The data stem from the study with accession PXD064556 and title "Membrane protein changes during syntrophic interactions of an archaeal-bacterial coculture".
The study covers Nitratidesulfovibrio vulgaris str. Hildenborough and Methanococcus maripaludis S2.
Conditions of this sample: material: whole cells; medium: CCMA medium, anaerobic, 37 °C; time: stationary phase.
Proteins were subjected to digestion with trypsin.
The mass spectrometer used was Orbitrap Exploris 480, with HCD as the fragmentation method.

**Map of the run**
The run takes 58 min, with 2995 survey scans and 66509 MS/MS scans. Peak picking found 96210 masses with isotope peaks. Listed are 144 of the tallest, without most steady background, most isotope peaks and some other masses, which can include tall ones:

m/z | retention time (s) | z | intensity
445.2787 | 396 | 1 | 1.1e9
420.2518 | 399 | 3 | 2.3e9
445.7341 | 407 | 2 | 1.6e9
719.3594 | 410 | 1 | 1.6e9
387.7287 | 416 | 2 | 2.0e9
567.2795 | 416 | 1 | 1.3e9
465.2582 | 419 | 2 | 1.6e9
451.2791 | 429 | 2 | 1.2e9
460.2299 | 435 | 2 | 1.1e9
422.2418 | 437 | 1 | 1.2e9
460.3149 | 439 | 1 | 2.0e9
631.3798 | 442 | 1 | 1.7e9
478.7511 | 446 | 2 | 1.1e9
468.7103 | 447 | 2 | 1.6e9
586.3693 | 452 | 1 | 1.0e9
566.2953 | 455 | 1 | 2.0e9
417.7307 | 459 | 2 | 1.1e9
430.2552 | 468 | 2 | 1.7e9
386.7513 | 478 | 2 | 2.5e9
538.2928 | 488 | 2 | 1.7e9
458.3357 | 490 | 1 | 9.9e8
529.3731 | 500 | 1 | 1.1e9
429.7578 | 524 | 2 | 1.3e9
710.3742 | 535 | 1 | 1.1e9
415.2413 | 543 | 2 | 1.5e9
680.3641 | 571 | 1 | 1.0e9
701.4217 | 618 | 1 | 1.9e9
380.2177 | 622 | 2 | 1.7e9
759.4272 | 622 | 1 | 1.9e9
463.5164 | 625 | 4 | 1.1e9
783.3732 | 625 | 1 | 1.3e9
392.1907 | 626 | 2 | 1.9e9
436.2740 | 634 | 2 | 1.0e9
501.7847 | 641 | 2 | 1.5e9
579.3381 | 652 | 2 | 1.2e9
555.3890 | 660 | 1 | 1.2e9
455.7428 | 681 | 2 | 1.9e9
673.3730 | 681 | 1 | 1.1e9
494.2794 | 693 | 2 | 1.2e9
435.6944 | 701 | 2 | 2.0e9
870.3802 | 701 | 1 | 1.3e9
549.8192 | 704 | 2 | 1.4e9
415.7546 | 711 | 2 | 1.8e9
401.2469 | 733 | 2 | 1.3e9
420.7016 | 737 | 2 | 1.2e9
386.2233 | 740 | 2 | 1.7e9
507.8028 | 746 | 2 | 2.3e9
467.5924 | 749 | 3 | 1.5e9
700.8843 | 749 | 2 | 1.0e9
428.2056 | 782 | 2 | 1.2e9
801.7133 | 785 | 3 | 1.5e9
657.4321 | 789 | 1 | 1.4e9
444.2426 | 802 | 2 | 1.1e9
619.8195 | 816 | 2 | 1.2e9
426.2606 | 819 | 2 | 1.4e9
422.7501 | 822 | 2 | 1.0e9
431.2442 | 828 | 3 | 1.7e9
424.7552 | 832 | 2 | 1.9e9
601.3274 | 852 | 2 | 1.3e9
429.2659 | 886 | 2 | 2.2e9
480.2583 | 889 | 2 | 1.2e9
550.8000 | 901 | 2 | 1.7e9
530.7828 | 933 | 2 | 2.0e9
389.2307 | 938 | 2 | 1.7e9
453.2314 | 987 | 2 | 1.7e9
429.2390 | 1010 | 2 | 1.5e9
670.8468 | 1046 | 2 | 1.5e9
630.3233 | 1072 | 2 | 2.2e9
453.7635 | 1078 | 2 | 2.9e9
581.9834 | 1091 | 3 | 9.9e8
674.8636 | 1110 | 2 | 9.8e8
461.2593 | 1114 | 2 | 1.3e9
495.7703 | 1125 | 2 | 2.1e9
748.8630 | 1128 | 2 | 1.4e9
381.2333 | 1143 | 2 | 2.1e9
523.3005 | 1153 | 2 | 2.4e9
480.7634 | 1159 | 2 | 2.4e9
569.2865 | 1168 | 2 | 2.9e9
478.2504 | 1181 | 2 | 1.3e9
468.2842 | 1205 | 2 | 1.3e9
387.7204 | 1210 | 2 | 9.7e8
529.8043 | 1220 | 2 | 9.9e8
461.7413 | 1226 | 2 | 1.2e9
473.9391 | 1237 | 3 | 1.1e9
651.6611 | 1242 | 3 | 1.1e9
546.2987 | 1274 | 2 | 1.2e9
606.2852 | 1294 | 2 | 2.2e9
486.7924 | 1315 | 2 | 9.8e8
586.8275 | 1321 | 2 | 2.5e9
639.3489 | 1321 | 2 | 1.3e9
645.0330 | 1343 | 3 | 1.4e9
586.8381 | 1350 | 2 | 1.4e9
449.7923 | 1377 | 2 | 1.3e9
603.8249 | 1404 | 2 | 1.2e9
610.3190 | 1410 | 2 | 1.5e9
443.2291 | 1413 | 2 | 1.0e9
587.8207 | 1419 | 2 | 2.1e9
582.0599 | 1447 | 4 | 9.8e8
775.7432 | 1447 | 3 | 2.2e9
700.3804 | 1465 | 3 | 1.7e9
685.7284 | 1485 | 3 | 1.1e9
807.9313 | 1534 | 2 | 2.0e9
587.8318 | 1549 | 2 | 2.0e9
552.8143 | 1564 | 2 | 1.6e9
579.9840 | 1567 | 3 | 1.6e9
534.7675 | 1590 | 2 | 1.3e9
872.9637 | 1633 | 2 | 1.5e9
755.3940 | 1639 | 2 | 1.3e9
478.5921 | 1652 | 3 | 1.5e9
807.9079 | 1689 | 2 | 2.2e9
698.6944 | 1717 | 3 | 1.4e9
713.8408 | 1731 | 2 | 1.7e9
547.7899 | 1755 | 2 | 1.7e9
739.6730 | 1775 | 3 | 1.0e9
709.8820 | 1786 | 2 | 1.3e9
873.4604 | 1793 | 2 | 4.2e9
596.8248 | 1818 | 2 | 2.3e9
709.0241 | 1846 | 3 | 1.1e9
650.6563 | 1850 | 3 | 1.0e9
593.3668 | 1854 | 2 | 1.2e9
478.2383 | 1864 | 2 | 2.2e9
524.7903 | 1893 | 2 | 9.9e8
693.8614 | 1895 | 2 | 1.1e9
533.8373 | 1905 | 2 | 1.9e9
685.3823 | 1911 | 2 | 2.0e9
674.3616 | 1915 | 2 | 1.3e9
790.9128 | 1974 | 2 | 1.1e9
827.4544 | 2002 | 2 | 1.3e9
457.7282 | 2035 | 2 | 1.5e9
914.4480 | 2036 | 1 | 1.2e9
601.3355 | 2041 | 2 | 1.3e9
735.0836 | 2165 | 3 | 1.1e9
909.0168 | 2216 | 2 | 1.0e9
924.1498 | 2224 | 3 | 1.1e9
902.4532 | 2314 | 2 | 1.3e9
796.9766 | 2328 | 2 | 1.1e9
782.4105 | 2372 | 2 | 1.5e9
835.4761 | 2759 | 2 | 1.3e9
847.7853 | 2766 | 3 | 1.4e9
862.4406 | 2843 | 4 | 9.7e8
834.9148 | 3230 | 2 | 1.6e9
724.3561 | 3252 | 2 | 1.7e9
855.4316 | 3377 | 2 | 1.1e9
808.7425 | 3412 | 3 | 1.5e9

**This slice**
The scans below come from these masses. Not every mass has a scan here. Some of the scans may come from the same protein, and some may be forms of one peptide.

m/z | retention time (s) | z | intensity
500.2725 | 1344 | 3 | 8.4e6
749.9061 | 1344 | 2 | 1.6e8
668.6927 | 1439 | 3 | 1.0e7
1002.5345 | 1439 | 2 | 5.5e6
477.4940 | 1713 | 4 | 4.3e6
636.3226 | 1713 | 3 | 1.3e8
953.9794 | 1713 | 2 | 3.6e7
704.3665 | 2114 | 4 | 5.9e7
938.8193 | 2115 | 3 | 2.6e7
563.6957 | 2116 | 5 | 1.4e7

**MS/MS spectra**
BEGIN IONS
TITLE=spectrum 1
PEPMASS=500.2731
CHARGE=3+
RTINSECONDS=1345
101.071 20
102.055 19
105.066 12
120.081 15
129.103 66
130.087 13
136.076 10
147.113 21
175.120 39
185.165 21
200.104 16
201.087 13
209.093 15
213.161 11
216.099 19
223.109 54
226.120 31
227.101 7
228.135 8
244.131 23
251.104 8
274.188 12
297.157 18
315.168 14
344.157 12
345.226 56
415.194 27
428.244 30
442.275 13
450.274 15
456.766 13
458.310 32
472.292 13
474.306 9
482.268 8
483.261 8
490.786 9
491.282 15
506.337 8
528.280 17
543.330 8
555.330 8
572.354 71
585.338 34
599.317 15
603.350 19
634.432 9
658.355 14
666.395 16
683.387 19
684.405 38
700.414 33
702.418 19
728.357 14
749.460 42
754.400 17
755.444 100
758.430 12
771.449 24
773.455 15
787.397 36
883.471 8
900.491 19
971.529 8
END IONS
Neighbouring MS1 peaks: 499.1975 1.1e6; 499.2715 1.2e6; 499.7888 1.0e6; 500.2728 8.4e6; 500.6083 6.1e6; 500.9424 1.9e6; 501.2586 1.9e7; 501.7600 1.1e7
Proposed peptides:
  SQQALAEAQNIAVR - almost certain
Protein: Chaperone protein ClpB (clpB, Q72AW6, Nitratidesulfovibrio vulgaris)
Peak labels: y1 at 175.120, y2 at 274.188, y3 at 345.226, y4 at 458.310, y5 at 572.354, y6 at 700.414, y7 at 771.449, y8 at 900.491, y9 at 971.529, b2 at 216.099, b3 at 344.157, b4 at 415.194, b5 at 528.280, b6 at 599.317, b7 at 728.357, y5-NH3 at 555.330, y6-NH3 at 683.387, y8-NH3 at 883.471, Imm-Q at 101.071, Imm-E at 102.055

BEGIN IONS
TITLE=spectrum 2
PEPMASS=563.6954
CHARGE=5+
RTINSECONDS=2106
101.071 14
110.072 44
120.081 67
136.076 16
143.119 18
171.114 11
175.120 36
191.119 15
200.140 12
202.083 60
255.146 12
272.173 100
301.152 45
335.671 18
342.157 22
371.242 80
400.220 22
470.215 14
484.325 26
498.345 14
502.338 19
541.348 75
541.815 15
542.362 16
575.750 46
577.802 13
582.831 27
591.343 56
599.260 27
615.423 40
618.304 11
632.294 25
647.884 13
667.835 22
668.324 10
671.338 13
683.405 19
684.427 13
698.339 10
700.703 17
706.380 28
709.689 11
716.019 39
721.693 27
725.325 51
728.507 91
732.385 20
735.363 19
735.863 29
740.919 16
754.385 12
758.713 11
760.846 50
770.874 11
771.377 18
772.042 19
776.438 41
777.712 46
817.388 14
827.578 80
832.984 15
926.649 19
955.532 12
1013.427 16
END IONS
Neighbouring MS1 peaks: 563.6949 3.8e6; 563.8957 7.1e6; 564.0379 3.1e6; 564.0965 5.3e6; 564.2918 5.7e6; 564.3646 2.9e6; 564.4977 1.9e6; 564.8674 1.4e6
Proposed peptides:
  FGHQEVDAEHLADALVRQEQGLVPR - almost certain
Protein: Chaperone protein ClpB (clpB, Q72AW6, Nitratidesulfovibrio vulgaris)
Peak labels: y1 at 175.120, y2 at 272.173, y3 at 371.242, y4 at 484.325, y5 at 541.348, y9^2+ at 541.815, y10^2+ at 591.343, y11^2+ at 647.884, y12^2+ at 683.405, y13^2+ at 740.919, y14^2+ at 776.438, y15^2+ at 832.984, y19^3+ at 706.380, b3 at 342.157, b4 at 470.215, b5 at 599.260, b10^2+ at 575.750, b11^2+ at 632.294, b13^2+ at 725.325, b14^2+ at 760.846, b15^2+ at 817.388, b19^3+ at 716.019, b21^3+ at 777.712, y2-NH3 at 255.146, y10-NH3^2+ at 582.831, internal GL-CO at 143.119, internal GL at 171.114, Imm-Q at 101.071, Imm-H at 110.072, Imm-F at 120.081

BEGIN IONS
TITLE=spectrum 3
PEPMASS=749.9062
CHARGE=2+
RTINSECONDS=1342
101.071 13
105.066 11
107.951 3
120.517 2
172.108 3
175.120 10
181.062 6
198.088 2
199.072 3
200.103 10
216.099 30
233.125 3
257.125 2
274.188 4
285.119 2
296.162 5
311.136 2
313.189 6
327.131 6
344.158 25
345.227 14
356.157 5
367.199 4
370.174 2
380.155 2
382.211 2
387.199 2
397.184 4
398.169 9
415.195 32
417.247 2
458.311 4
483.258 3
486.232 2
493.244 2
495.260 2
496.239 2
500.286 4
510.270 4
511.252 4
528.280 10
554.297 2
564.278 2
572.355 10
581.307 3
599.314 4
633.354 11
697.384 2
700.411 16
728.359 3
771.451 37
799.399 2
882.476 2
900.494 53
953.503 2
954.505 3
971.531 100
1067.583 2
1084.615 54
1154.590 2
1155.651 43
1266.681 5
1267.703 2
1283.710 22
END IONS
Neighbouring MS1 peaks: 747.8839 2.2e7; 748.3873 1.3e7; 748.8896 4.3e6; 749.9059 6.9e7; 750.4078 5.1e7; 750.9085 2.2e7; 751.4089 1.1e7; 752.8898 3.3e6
Same neutral mass as scan 1, at another charge and at about the same time. Shared peaks include scan 1's y2, y3, y4, y5, y6, y7, y8 and y9.
Proposed peptides:
  SQQALAEAQNIAVR - almost certain
Protein: Chaperone protein ClpB (clpB, Q72AW6, Nitratidesulfovibrio vulgaris)
Peak labels: y1 at 175.120, y2 at 274.188, y3 at 345.227, y4 at 458.311, y5 at 572.355, y6 at 700.411, y7 at 771.451, y8 at 900.494, y9 at 971.531, y10 at 1084.615, y11 at 1155.651, y12 at 1283.710, b2 at 216.099, b3 at 344.158, b4 at 415.195, b5 at 528.280, b6 at 599.314, b7 at 728.359, b8 at 799.399, b11 at 1154.590, y8-H2O at 882.476, y9-NH3 at 954.505, y10-NH3 at 1067.583, y12-NH3 at 1266.681, y12-H2O^2+ at 633.354, y13-H2O^2+ at 697.384, b2-H2O at 198.088, b2-NH3 at 199.072, b3-NH3 at 327.131, b4-H2O at 397.184, b4-NH3 at 398.169, b5-H2O at 510.270, b5-NH3 at 511.252, b6-H2O at 581.307, a4 at 387.199, a5 at 500.286, internal QA-CO at 172.108, internal QA at 200.103, internal QQ at 257.125, internal QAL at 313.189, Imm-Q at 101.071

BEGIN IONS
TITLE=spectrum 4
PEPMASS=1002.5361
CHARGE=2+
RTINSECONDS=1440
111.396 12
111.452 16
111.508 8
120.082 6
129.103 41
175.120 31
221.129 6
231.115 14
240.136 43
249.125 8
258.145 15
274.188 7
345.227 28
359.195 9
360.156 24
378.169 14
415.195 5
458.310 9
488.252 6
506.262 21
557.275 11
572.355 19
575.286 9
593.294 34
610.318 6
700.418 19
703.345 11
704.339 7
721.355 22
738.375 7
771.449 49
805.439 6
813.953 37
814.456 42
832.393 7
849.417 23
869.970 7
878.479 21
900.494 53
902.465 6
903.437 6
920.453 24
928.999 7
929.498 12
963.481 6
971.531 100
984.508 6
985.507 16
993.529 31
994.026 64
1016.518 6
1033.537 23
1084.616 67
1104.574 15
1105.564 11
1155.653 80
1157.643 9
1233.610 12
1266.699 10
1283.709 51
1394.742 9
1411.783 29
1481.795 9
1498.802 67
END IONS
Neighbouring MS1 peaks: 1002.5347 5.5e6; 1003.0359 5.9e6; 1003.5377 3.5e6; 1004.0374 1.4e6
Relative to scan 3, the neutral mass is about 505.26 Da heavier. Shared peaks include scan 3's y5, y6, y7, y8, y9, y10, y11 and y12. Shifted by that mass: scan 3's b2 to 721.355 (b6 here), b3 to 849.417 (b7 here), b4 to 920.453 (b8 here), b5 to 1033.537 (b9 here), b6 to 1104.574 (b10 here).
Proposed peptides:
  FTEKSQQALAEAQNIAVR - almost certain
Protein: Chaperone protein ClpB (clpB, Q72AW6, Nitratidesulfovibrio vulgaris)
Peak labels: y1 at 175.120, y2 at 274.188, y3 at 345.227, y4 at 458.310, y5 at 572.355, y6 at 700.418, y7 at 771.449, y8 at 900.494, y9 at 971.531, y10 at 1084.616, y11 at 1155.653, y12 at 1283.709, y13 at 1411.783, y14 at 1498.802, y15^2+ at 813.953, y16^2+ at 878.479, y17^2+ at 928.999, b2 at 249.125, b3 at 378.169, b4 at 506.262, b5 at 593.294, b6 at 721.355, b7 at 849.417, b8 at 920.453, b9 at 1033.537, b10 at 1104.574, b11 at 1233.610, y13-NH3 at 1394.742, y15-NH3^2+ at 805.439, y16-NH3^2+ at 869.970, b2-H2O at 231.115, b3-H2O at 360.156, b4-H2O at 488.252, b5-H2O at 575.286, b6-H2O at 703.345, b7-NH3 at 832.393, b9-NH3 at 1016.518, a2 at 221.129, precursor-H2O^2+ at 993.529, precursor-NH3^2+ at 994.026, internal EK-H2O at 240.136, internal EK at 258.145, internal TEK at 359.195, internal SQQA at 415.195, Imm-F at 120.082, y15^2+ isotope at 814.456, y17^2+ isotope at 929.498

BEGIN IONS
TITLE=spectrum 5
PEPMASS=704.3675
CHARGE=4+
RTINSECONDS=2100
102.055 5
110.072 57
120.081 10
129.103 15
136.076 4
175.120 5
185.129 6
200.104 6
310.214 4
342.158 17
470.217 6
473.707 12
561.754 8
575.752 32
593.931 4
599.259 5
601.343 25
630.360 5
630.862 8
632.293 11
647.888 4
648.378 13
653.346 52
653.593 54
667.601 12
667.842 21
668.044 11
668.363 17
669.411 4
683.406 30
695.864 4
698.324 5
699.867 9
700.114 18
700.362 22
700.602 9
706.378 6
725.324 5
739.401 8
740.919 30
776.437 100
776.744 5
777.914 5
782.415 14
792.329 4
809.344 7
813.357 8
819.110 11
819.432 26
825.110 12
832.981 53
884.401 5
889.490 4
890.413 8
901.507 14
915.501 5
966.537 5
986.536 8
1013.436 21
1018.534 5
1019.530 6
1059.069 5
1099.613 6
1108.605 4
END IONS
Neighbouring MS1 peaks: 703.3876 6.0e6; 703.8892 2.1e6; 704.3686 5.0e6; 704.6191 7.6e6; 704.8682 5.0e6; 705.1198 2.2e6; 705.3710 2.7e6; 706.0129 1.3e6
Same neutral mass as scan 2, at another charge and at about the same time. The peaks in common include that scan's b13^2+, y1, y11^2+, y12^2+, y13^2+, y14^2+, y15^2+ and y19^3+.
Proposed peptides:
  FGHQEVDAEHLADALVRQEQGLVPR - almost certain
Protein: Chaperone protein ClpB (clpB, Q72AW6, Nitratidesulfovibrio vulgaris)
Peak labels: y1 at 175.120, y6 at 669.411, y11^2+ at 647.888, y12^2+ at 683.406, y13^2+ at 740.919, y14^2+ at 776.437, y15^2+ at 832.981, y16^2+ at 901.507, y16^3+ at 601.343, y19^2+ at 1059.069, y19^3+ at 706.378, y20^2+ at 1108.605, y20^3+ at 739.401, y21^3+ at 782.415, y22^3+ at 825.110, y23^4+ at 653.346, y24^4+ at 667.601, b3 at 342.158, b4 at 470.217, b5 at 599.259, b6 at 698.324, b7 at 813.357, b8 at 884.401, b9 at 1013.436, b10^2+ at 575.752, b11^2+ at 632.293, b13^2+ at 725.324, precursor-H2O^4+ at 699.867, precursor-NH3^4+ at 700.114, internal LA at 185.129, internal LVP at 310.214, Imm-E at 102.055, Imm-H at 110.072, Imm-F at 120.081, y23^4+ isotope at 653.593, precursor-NH3^4+ isotope at 700.362

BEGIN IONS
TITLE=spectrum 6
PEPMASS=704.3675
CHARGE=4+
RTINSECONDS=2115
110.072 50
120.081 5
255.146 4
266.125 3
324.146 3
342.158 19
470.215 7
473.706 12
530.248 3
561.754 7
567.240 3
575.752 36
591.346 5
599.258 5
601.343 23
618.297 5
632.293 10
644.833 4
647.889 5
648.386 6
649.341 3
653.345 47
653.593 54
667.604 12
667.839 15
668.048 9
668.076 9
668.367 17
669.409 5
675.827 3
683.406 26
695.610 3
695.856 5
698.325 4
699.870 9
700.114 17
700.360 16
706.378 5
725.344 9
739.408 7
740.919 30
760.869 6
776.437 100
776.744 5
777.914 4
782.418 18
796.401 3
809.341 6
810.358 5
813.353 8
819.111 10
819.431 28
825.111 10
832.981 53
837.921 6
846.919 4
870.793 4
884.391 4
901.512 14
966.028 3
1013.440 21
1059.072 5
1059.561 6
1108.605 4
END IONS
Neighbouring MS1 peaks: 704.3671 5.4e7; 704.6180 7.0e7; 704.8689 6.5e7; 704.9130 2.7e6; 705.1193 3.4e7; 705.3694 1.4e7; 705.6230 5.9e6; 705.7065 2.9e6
The same precursor as scan 5 and at about the same time. Recurring here: scan 5's y19^2+, y19^3+, y20^2+, y20^3+, y21^3+, y22^3+, y23^4+ and y24^4+.
Proposed peptides:
  FGHQEVDAEHLADALVRQEQGLVPR - almost certain
Protein: Chaperone protein ClpB (clpB, Q72AW6, Nitratidesulfovibrio vulgaris)
Peak labels: y6 at 669.409, y10^2+ at 591.346, y11^2+ at 647.889, y12^2+ at 683.406, y13^2+ at 740.919, y14^2+ at 776.437, y15^2+ at 832.981, y16^2+ at 901.512, y16^3+ at 601.343, y17^2+ at 966.028, y18^3+ at 668.048, y19^2+ at 1059.072, y19^3+ at 706.378, y20^2+ at 1108.605, y20^3+ at 739.408, y21^3+ at 782.418, y22^3+ at 825.111, y23^3+ at 870.793, y23^4+ at 653.345, y24^4+ at 667.604, b3 at 342.158, b4 at 470.215, b5 at 599.258, b6 at 698.325, b7 at 813.353, b8 at 884.391, b9 at 1013.440, b10^2+ at 575.752, b11^2+ at 632.293, y2-NH3 at 255.146, b3-H2O at 324.146, b10-NH3^2+ at 567.240, precursor-H2O^4+ at 699.870, precursor-NH3^4+ at 700.114, internal HQ at 266.125, Imm-H at 110.072, Imm-F at 120.081, y11^2+ isotope at 648.386, y23^4+ isotope at 653.593, precursor-NH3^4+ isotope at 700.360

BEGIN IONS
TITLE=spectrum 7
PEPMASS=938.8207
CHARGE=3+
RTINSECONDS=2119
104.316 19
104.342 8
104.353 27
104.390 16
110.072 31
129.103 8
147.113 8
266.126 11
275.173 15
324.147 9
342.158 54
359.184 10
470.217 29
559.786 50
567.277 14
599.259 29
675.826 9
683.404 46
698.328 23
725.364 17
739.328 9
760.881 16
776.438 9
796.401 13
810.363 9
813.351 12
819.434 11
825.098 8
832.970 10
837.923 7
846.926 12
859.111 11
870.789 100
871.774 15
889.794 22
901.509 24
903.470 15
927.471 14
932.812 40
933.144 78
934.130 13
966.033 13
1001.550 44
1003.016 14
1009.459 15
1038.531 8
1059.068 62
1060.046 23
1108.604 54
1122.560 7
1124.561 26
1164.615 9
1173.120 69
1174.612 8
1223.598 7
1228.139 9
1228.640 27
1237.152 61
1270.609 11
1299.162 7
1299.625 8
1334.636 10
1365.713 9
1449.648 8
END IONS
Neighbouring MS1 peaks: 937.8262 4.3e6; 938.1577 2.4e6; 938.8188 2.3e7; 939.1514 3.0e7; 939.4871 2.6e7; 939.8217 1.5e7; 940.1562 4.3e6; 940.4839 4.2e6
The same neutral mass as scan 2, at another charge and at about the same time. Shared peaks include scan 2's b3, b4, b5, y12^2+, y14^2+ and y15^2+.
Proposed peptides:
  FGHQEVDAEHLADALVRQEQGLVPR - highly likely
Protein: Chaperone protein ClpB (clpB, Q72AW6, Nitratidesulfovibrio vulgaris)
Peak labels: y12^2+ at 683.404, y14^2+ at 776.438, y15^2+ at 832.970, y16^2+ at 901.509, y17^2+ at 966.033, y18^2+ at 1001.550, y19^2+ at 1059.068, y20^2+ at 1108.604, y21^2+ at 1173.120, y22^2+ at 1237.152, y22^3+ at 825.098, y23^3+ at 870.789, y24^3+ at 889.794, b3 at 342.158, b4 at 470.217, b5 at 599.259, b6 at 698.328, b7 at 813.351, b13 at 1449.648, y21-NH3^2+ at 1164.615, y22-H2O^2+ at 1228.139, y22-NH3^2+ at 1228.640, b3-H2O at 324.147, precursor-H2O^3+ at 932.812, precursor-NH3^3+ at 933.144, internal HQ at 266.126, Imm-H at 110.072

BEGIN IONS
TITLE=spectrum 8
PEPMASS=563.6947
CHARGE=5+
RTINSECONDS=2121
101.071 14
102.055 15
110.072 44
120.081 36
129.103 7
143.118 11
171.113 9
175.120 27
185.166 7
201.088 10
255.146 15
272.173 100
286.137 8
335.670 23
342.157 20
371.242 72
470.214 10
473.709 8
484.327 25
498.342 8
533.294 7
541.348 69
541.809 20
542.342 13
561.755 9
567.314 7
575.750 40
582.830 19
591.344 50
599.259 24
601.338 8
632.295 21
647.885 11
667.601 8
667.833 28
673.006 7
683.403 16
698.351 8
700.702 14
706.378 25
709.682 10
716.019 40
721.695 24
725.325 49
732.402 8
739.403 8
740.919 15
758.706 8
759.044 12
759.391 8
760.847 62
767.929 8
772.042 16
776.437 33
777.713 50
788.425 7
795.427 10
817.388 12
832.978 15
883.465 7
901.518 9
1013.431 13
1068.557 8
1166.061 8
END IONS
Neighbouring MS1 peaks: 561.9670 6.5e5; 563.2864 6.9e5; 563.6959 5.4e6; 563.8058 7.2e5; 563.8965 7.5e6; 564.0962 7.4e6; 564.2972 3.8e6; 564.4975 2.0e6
Same neutral mass as scan 7, in a different charge state and at about the same time. The peaks in common include scan 7's b3, b4, b5, y12^2+, y14^2+ and y15^2+.
Proposed peptides:
  FGHQEVDAEHLADALVRQEQGLVPR - almost certain
Protein: Chaperone protein ClpB (clpB, Q72AW6, Nitratidesulfovibrio vulgaris)
Peak labels: y1 at 175.120, y2 at 272.173, y3 at 371.242, y4 at 484.327, y5 at 541.348, y9^2+ at 541.809, y10^2+ at 591.344, y11^2+ at 647.885, y12^2+ at 683.403, y13^2+ at 740.919, y14^2+ at 776.437, y15^2+ at 832.978, y16^3+ at 601.338, y19^3+ at 706.378, y20^3+ at 739.403, b3 at 342.157, b4 at 470.214, b5 at 599.259, b9 at 1013.431, b10^2+ at 575.750, b11^2+ at 632.295, b13^2+ at 725.325, b14^2+ at 760.847, b15^2+ at 817.388, b18^3+ at 673.006, b19^3+ at 716.019, b20^3+ at 758.706, b21^2+ at 1166.061, b21^3+ at 777.713, y2-NH3 at 255.146, y9-NH3^2+ at 533.294, y10-NH3^2+ at 582.830, y13-NH3^2+ at 732.402, y14-NH3^2+ at 767.929, internal GL-CO at 143.118, internal GL at 171.113, internal AE at 201.088, Imm-Q at 101.071, Imm-E at 102.055, Imm-H at 110.072, Imm-F at 120.081, b20^3+ isotope at 759.044

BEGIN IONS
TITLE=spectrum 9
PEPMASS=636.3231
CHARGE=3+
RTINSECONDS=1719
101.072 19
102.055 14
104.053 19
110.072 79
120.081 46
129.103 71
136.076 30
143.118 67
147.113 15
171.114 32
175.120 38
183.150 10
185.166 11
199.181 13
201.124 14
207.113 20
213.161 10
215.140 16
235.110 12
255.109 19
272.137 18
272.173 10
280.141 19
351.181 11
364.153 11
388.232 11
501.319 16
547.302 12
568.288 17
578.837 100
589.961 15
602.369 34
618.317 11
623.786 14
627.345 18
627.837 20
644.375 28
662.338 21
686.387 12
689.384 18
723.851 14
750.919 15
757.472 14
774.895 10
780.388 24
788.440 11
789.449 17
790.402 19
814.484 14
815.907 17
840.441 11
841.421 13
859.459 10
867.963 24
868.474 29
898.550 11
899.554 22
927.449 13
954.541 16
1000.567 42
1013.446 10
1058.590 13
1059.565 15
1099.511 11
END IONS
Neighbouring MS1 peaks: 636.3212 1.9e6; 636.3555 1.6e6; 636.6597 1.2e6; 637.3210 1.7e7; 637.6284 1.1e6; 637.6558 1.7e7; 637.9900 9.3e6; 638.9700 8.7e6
Proposed peptides:
  FGHQEVDAEHLADALVR - highly likely
Protein: Chaperone protein ClpB (clpB, Q72AW6, Nitratidesulfovibrio vulgaris)
Peak labels: y1 at 175.120, y6 at 644.375, y7 at 757.472, y15^3+ at 568.288, b9 at 1013.446, y6-NH3 at 627.345, y14-NH3^2+ at 774.895, b11-NH3^2+ at 623.786, Imm-Q at 101.072, Imm-E at 102.055, Imm-H at 110.072, Imm-F at 120.081

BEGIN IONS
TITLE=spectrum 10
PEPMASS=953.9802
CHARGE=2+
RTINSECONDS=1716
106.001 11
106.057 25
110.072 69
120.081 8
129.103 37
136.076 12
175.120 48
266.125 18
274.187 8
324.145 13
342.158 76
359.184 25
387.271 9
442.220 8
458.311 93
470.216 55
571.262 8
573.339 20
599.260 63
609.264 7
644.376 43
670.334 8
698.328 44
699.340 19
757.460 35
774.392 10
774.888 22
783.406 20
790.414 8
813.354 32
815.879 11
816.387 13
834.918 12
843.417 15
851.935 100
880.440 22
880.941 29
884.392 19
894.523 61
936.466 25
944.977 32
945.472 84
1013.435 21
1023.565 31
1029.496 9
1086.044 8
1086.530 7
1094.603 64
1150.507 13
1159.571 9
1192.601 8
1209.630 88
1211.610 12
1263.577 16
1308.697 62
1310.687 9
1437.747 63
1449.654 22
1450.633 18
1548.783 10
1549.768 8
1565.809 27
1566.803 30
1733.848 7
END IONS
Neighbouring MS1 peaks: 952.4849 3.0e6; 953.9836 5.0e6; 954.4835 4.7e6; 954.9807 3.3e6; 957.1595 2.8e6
The same neutral mass as scan 9, at another charge and at about the same time. Recurring here: scan 9's b9, y1, y6 and y7.
Proposed peptides:
  FGHQEVDAEHLADALVR - almost certain
Protein: Chaperone protein ClpB (clpB, Q72AW6, Nitratidesulfovibrio vulgaris)
Peak labels: y1 at 175.120, y2 at 274.187, y3 at 387.271, y4 at 458.311, y5 at 573.339, y6 at 644.376, y7 at 757.460, y8 at 894.523, y9 at 1023.565, y10 at 1094.603, y11 at 1209.630, y12 at 1308.697, y13 at 1437.747, y14 at 1565.809, y14^2+ at 783.406, y15^2+ at 851.935, y16^2+ at 880.440, b3 at 342.158, b4 at 470.216, b5 at 599.260, b6 at 698.328, b7 at 813.354, b8 at 884.392, b9 at 1013.435, b10 at 1150.507, b11 at 1263.577, b13 at 1449.654, y11-NH3 at 1192.601, y14-NH3 at 1548.783, y14-H2O^2+ at 774.392, y14-NH3^2+ at 774.888, y15-NH3^2+ at 843.417, b3-H2O at 324.145, a4 at 442.220, a5 at 571.262, a6 at 670.334, precursor-H2O^2+ at 944.977, precursor-NH3^2+ at 945.472, internal HQ at 266.125, Imm-H at 110.072, Imm-F at 120.081, y16^2+ isotope at 880.941, y14 isotope at 1566.803

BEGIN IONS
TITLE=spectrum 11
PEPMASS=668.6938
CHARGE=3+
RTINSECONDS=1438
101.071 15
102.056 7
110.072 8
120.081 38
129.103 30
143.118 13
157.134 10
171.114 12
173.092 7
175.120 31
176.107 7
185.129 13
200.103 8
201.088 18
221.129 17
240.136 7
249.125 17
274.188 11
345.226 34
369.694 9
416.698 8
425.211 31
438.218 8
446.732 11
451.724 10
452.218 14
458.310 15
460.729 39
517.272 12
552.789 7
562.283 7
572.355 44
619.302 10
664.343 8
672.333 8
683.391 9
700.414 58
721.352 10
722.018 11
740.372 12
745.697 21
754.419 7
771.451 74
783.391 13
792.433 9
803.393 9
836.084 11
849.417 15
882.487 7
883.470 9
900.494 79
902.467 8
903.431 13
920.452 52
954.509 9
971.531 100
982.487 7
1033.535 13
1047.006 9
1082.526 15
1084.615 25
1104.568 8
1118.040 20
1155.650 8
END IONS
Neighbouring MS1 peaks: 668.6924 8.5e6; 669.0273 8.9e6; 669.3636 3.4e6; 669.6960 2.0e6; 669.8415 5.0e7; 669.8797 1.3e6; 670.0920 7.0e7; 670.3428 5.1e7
The same neutral mass as scan 4, in a different charge state and at about the same time. Recurring here: scan 4's y4, y5, y6, y7, y8, y9, y10 and y11.
Proposed peptides:
  FTEKSQQALAEAQNIAVR - almost certain
Protein: Chaperone protein ClpB (clpB, Q72AW6, Nitratidesulfovibrio vulgaris)
Peak labels: y1 at 175.120, y2 at 274.188, y3 at 345.226, y4 at 458.310, y5 at 572.355, y6 at 700.414, y7 at 771.451, y8 at 900.494, y9 at 971.531, y10 at 1084.615, y11 at 1155.650, b2 at 249.125, b6 at 721.352, b7 at 849.417, b7^2+ at 425.211, b8 at 920.452, b8^2+ at 460.729, b9 at 1033.535, b9^2+ at 517.272, b10 at 1104.568, b10^2+ at 552.789, y6-NH3 at 683.391, y7-NH3 at 754.419, y8-H2O at 882.487, y8-NH3 at 883.470, y9-NH3 at 954.509, b7-NH3^2+ at 416.698, b8-NH3 at 903.431, b8-H2O^2+ at 451.724, b8-NH3^2+ at 452.218, a2 at 221.129, internal AV-CO at 143.118, internal AL-CO at 157.134, internal AV at 171.114, internal AE-CO at 173.092, internal AL at 185.129, internal QA at 200.103, internal AE at 201.088, Imm-Q at 101.071, Imm-E at 102.056, Imm-F at 120.081

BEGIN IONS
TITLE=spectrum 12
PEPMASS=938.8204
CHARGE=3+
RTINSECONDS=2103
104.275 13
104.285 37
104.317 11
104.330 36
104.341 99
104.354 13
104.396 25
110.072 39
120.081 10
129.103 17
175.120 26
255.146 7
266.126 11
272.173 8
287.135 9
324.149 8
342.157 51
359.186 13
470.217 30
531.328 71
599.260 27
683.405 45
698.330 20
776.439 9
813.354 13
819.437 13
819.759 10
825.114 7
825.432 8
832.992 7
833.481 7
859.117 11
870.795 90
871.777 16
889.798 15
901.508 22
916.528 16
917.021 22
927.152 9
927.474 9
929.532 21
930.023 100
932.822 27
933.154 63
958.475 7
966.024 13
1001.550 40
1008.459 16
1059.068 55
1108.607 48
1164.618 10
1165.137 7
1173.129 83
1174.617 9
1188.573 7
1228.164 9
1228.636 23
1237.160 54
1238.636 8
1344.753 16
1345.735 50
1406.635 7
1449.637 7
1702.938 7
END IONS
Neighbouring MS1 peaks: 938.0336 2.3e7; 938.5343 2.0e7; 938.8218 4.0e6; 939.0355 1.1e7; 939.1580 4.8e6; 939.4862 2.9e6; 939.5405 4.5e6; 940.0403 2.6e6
Same precursor as scan 7 and at about the same time. Shared peaks include scan 7's y17^2+, y18^2+, y19^2+, y20^2+, y21^2+, y22^2+, y23^3+ and y24^3+.
Proposed peptides:
  FGHQEVDAEHLADALVRQEQGLVPR - almost certain
Protein: Chaperone protein ClpB (clpB, Q72AW6, Nitratidesulfovibrio vulgaris)
Peak labels: y1 at 175.120, y2 at 272.173, y12^2+ at 683.405, y14^2+ at 776.439, y15^2+ at 832.992, y16^2+ at 901.508, y17^2+ at 966.024, y18^2+ at 1001.550, y19^2+ at 1059.068, y20^2+ at 1108.607, y21^2+ at 1173.129, y22^2+ at 1237.160, y23^3+ at 870.795, y24^3+ at 889.798, b3 at 342.157, b4 at 470.217, b5 at 599.260, b6 at 698.330, b7 at 813.354, b13 at 1449.637, y2-NH3 at 255.146, y21-NH3^2+ at 1164.618, y22-NH3^2+ at 1228.636, b3-H2O at 324.149, precursor-H2O^3+ at 932.822, precursor-NH3^3+ at 933.154, internal HQ at 266.126, Imm-H at 110.072, Imm-F at 120.081

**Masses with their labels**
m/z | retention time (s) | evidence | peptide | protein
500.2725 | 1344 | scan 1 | SQQALAEAQNIAVR | clpB
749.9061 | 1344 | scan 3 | SQQALAEAQNIAVR | clpB
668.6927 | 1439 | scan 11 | FTEKSQQALAEAQNIAVR | clpB
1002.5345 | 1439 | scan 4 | FTEKSQQALAEAQNIAVR | clpB
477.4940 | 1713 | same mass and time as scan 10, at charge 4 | FGHQEVDAEHLADALVR | clpB
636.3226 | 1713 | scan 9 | FGHQEVDAEHLADALVR | clpB
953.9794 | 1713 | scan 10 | FGHQEVDAEHLADALVR | clpB
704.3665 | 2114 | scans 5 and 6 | FGHQEVDAEHLADALVRQEQGLVPR | clpB
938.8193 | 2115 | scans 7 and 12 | FGHQEVDAEHLADALVRQEQGLVPR | clpB
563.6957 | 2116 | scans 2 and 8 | FGHQEVDAEHLADALVRQEQGLVPR | clpB

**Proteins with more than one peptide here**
- Scans 1, 2, 3, 4, 5, 6, 7, 8, 9, 10, 11 and 12: 4 peptides of Chaperone protein ClpB (clpB, Q72AW6, Nitratidesulfovibrio vulgaris). These scans cover residues 6-48 of its 865 residues.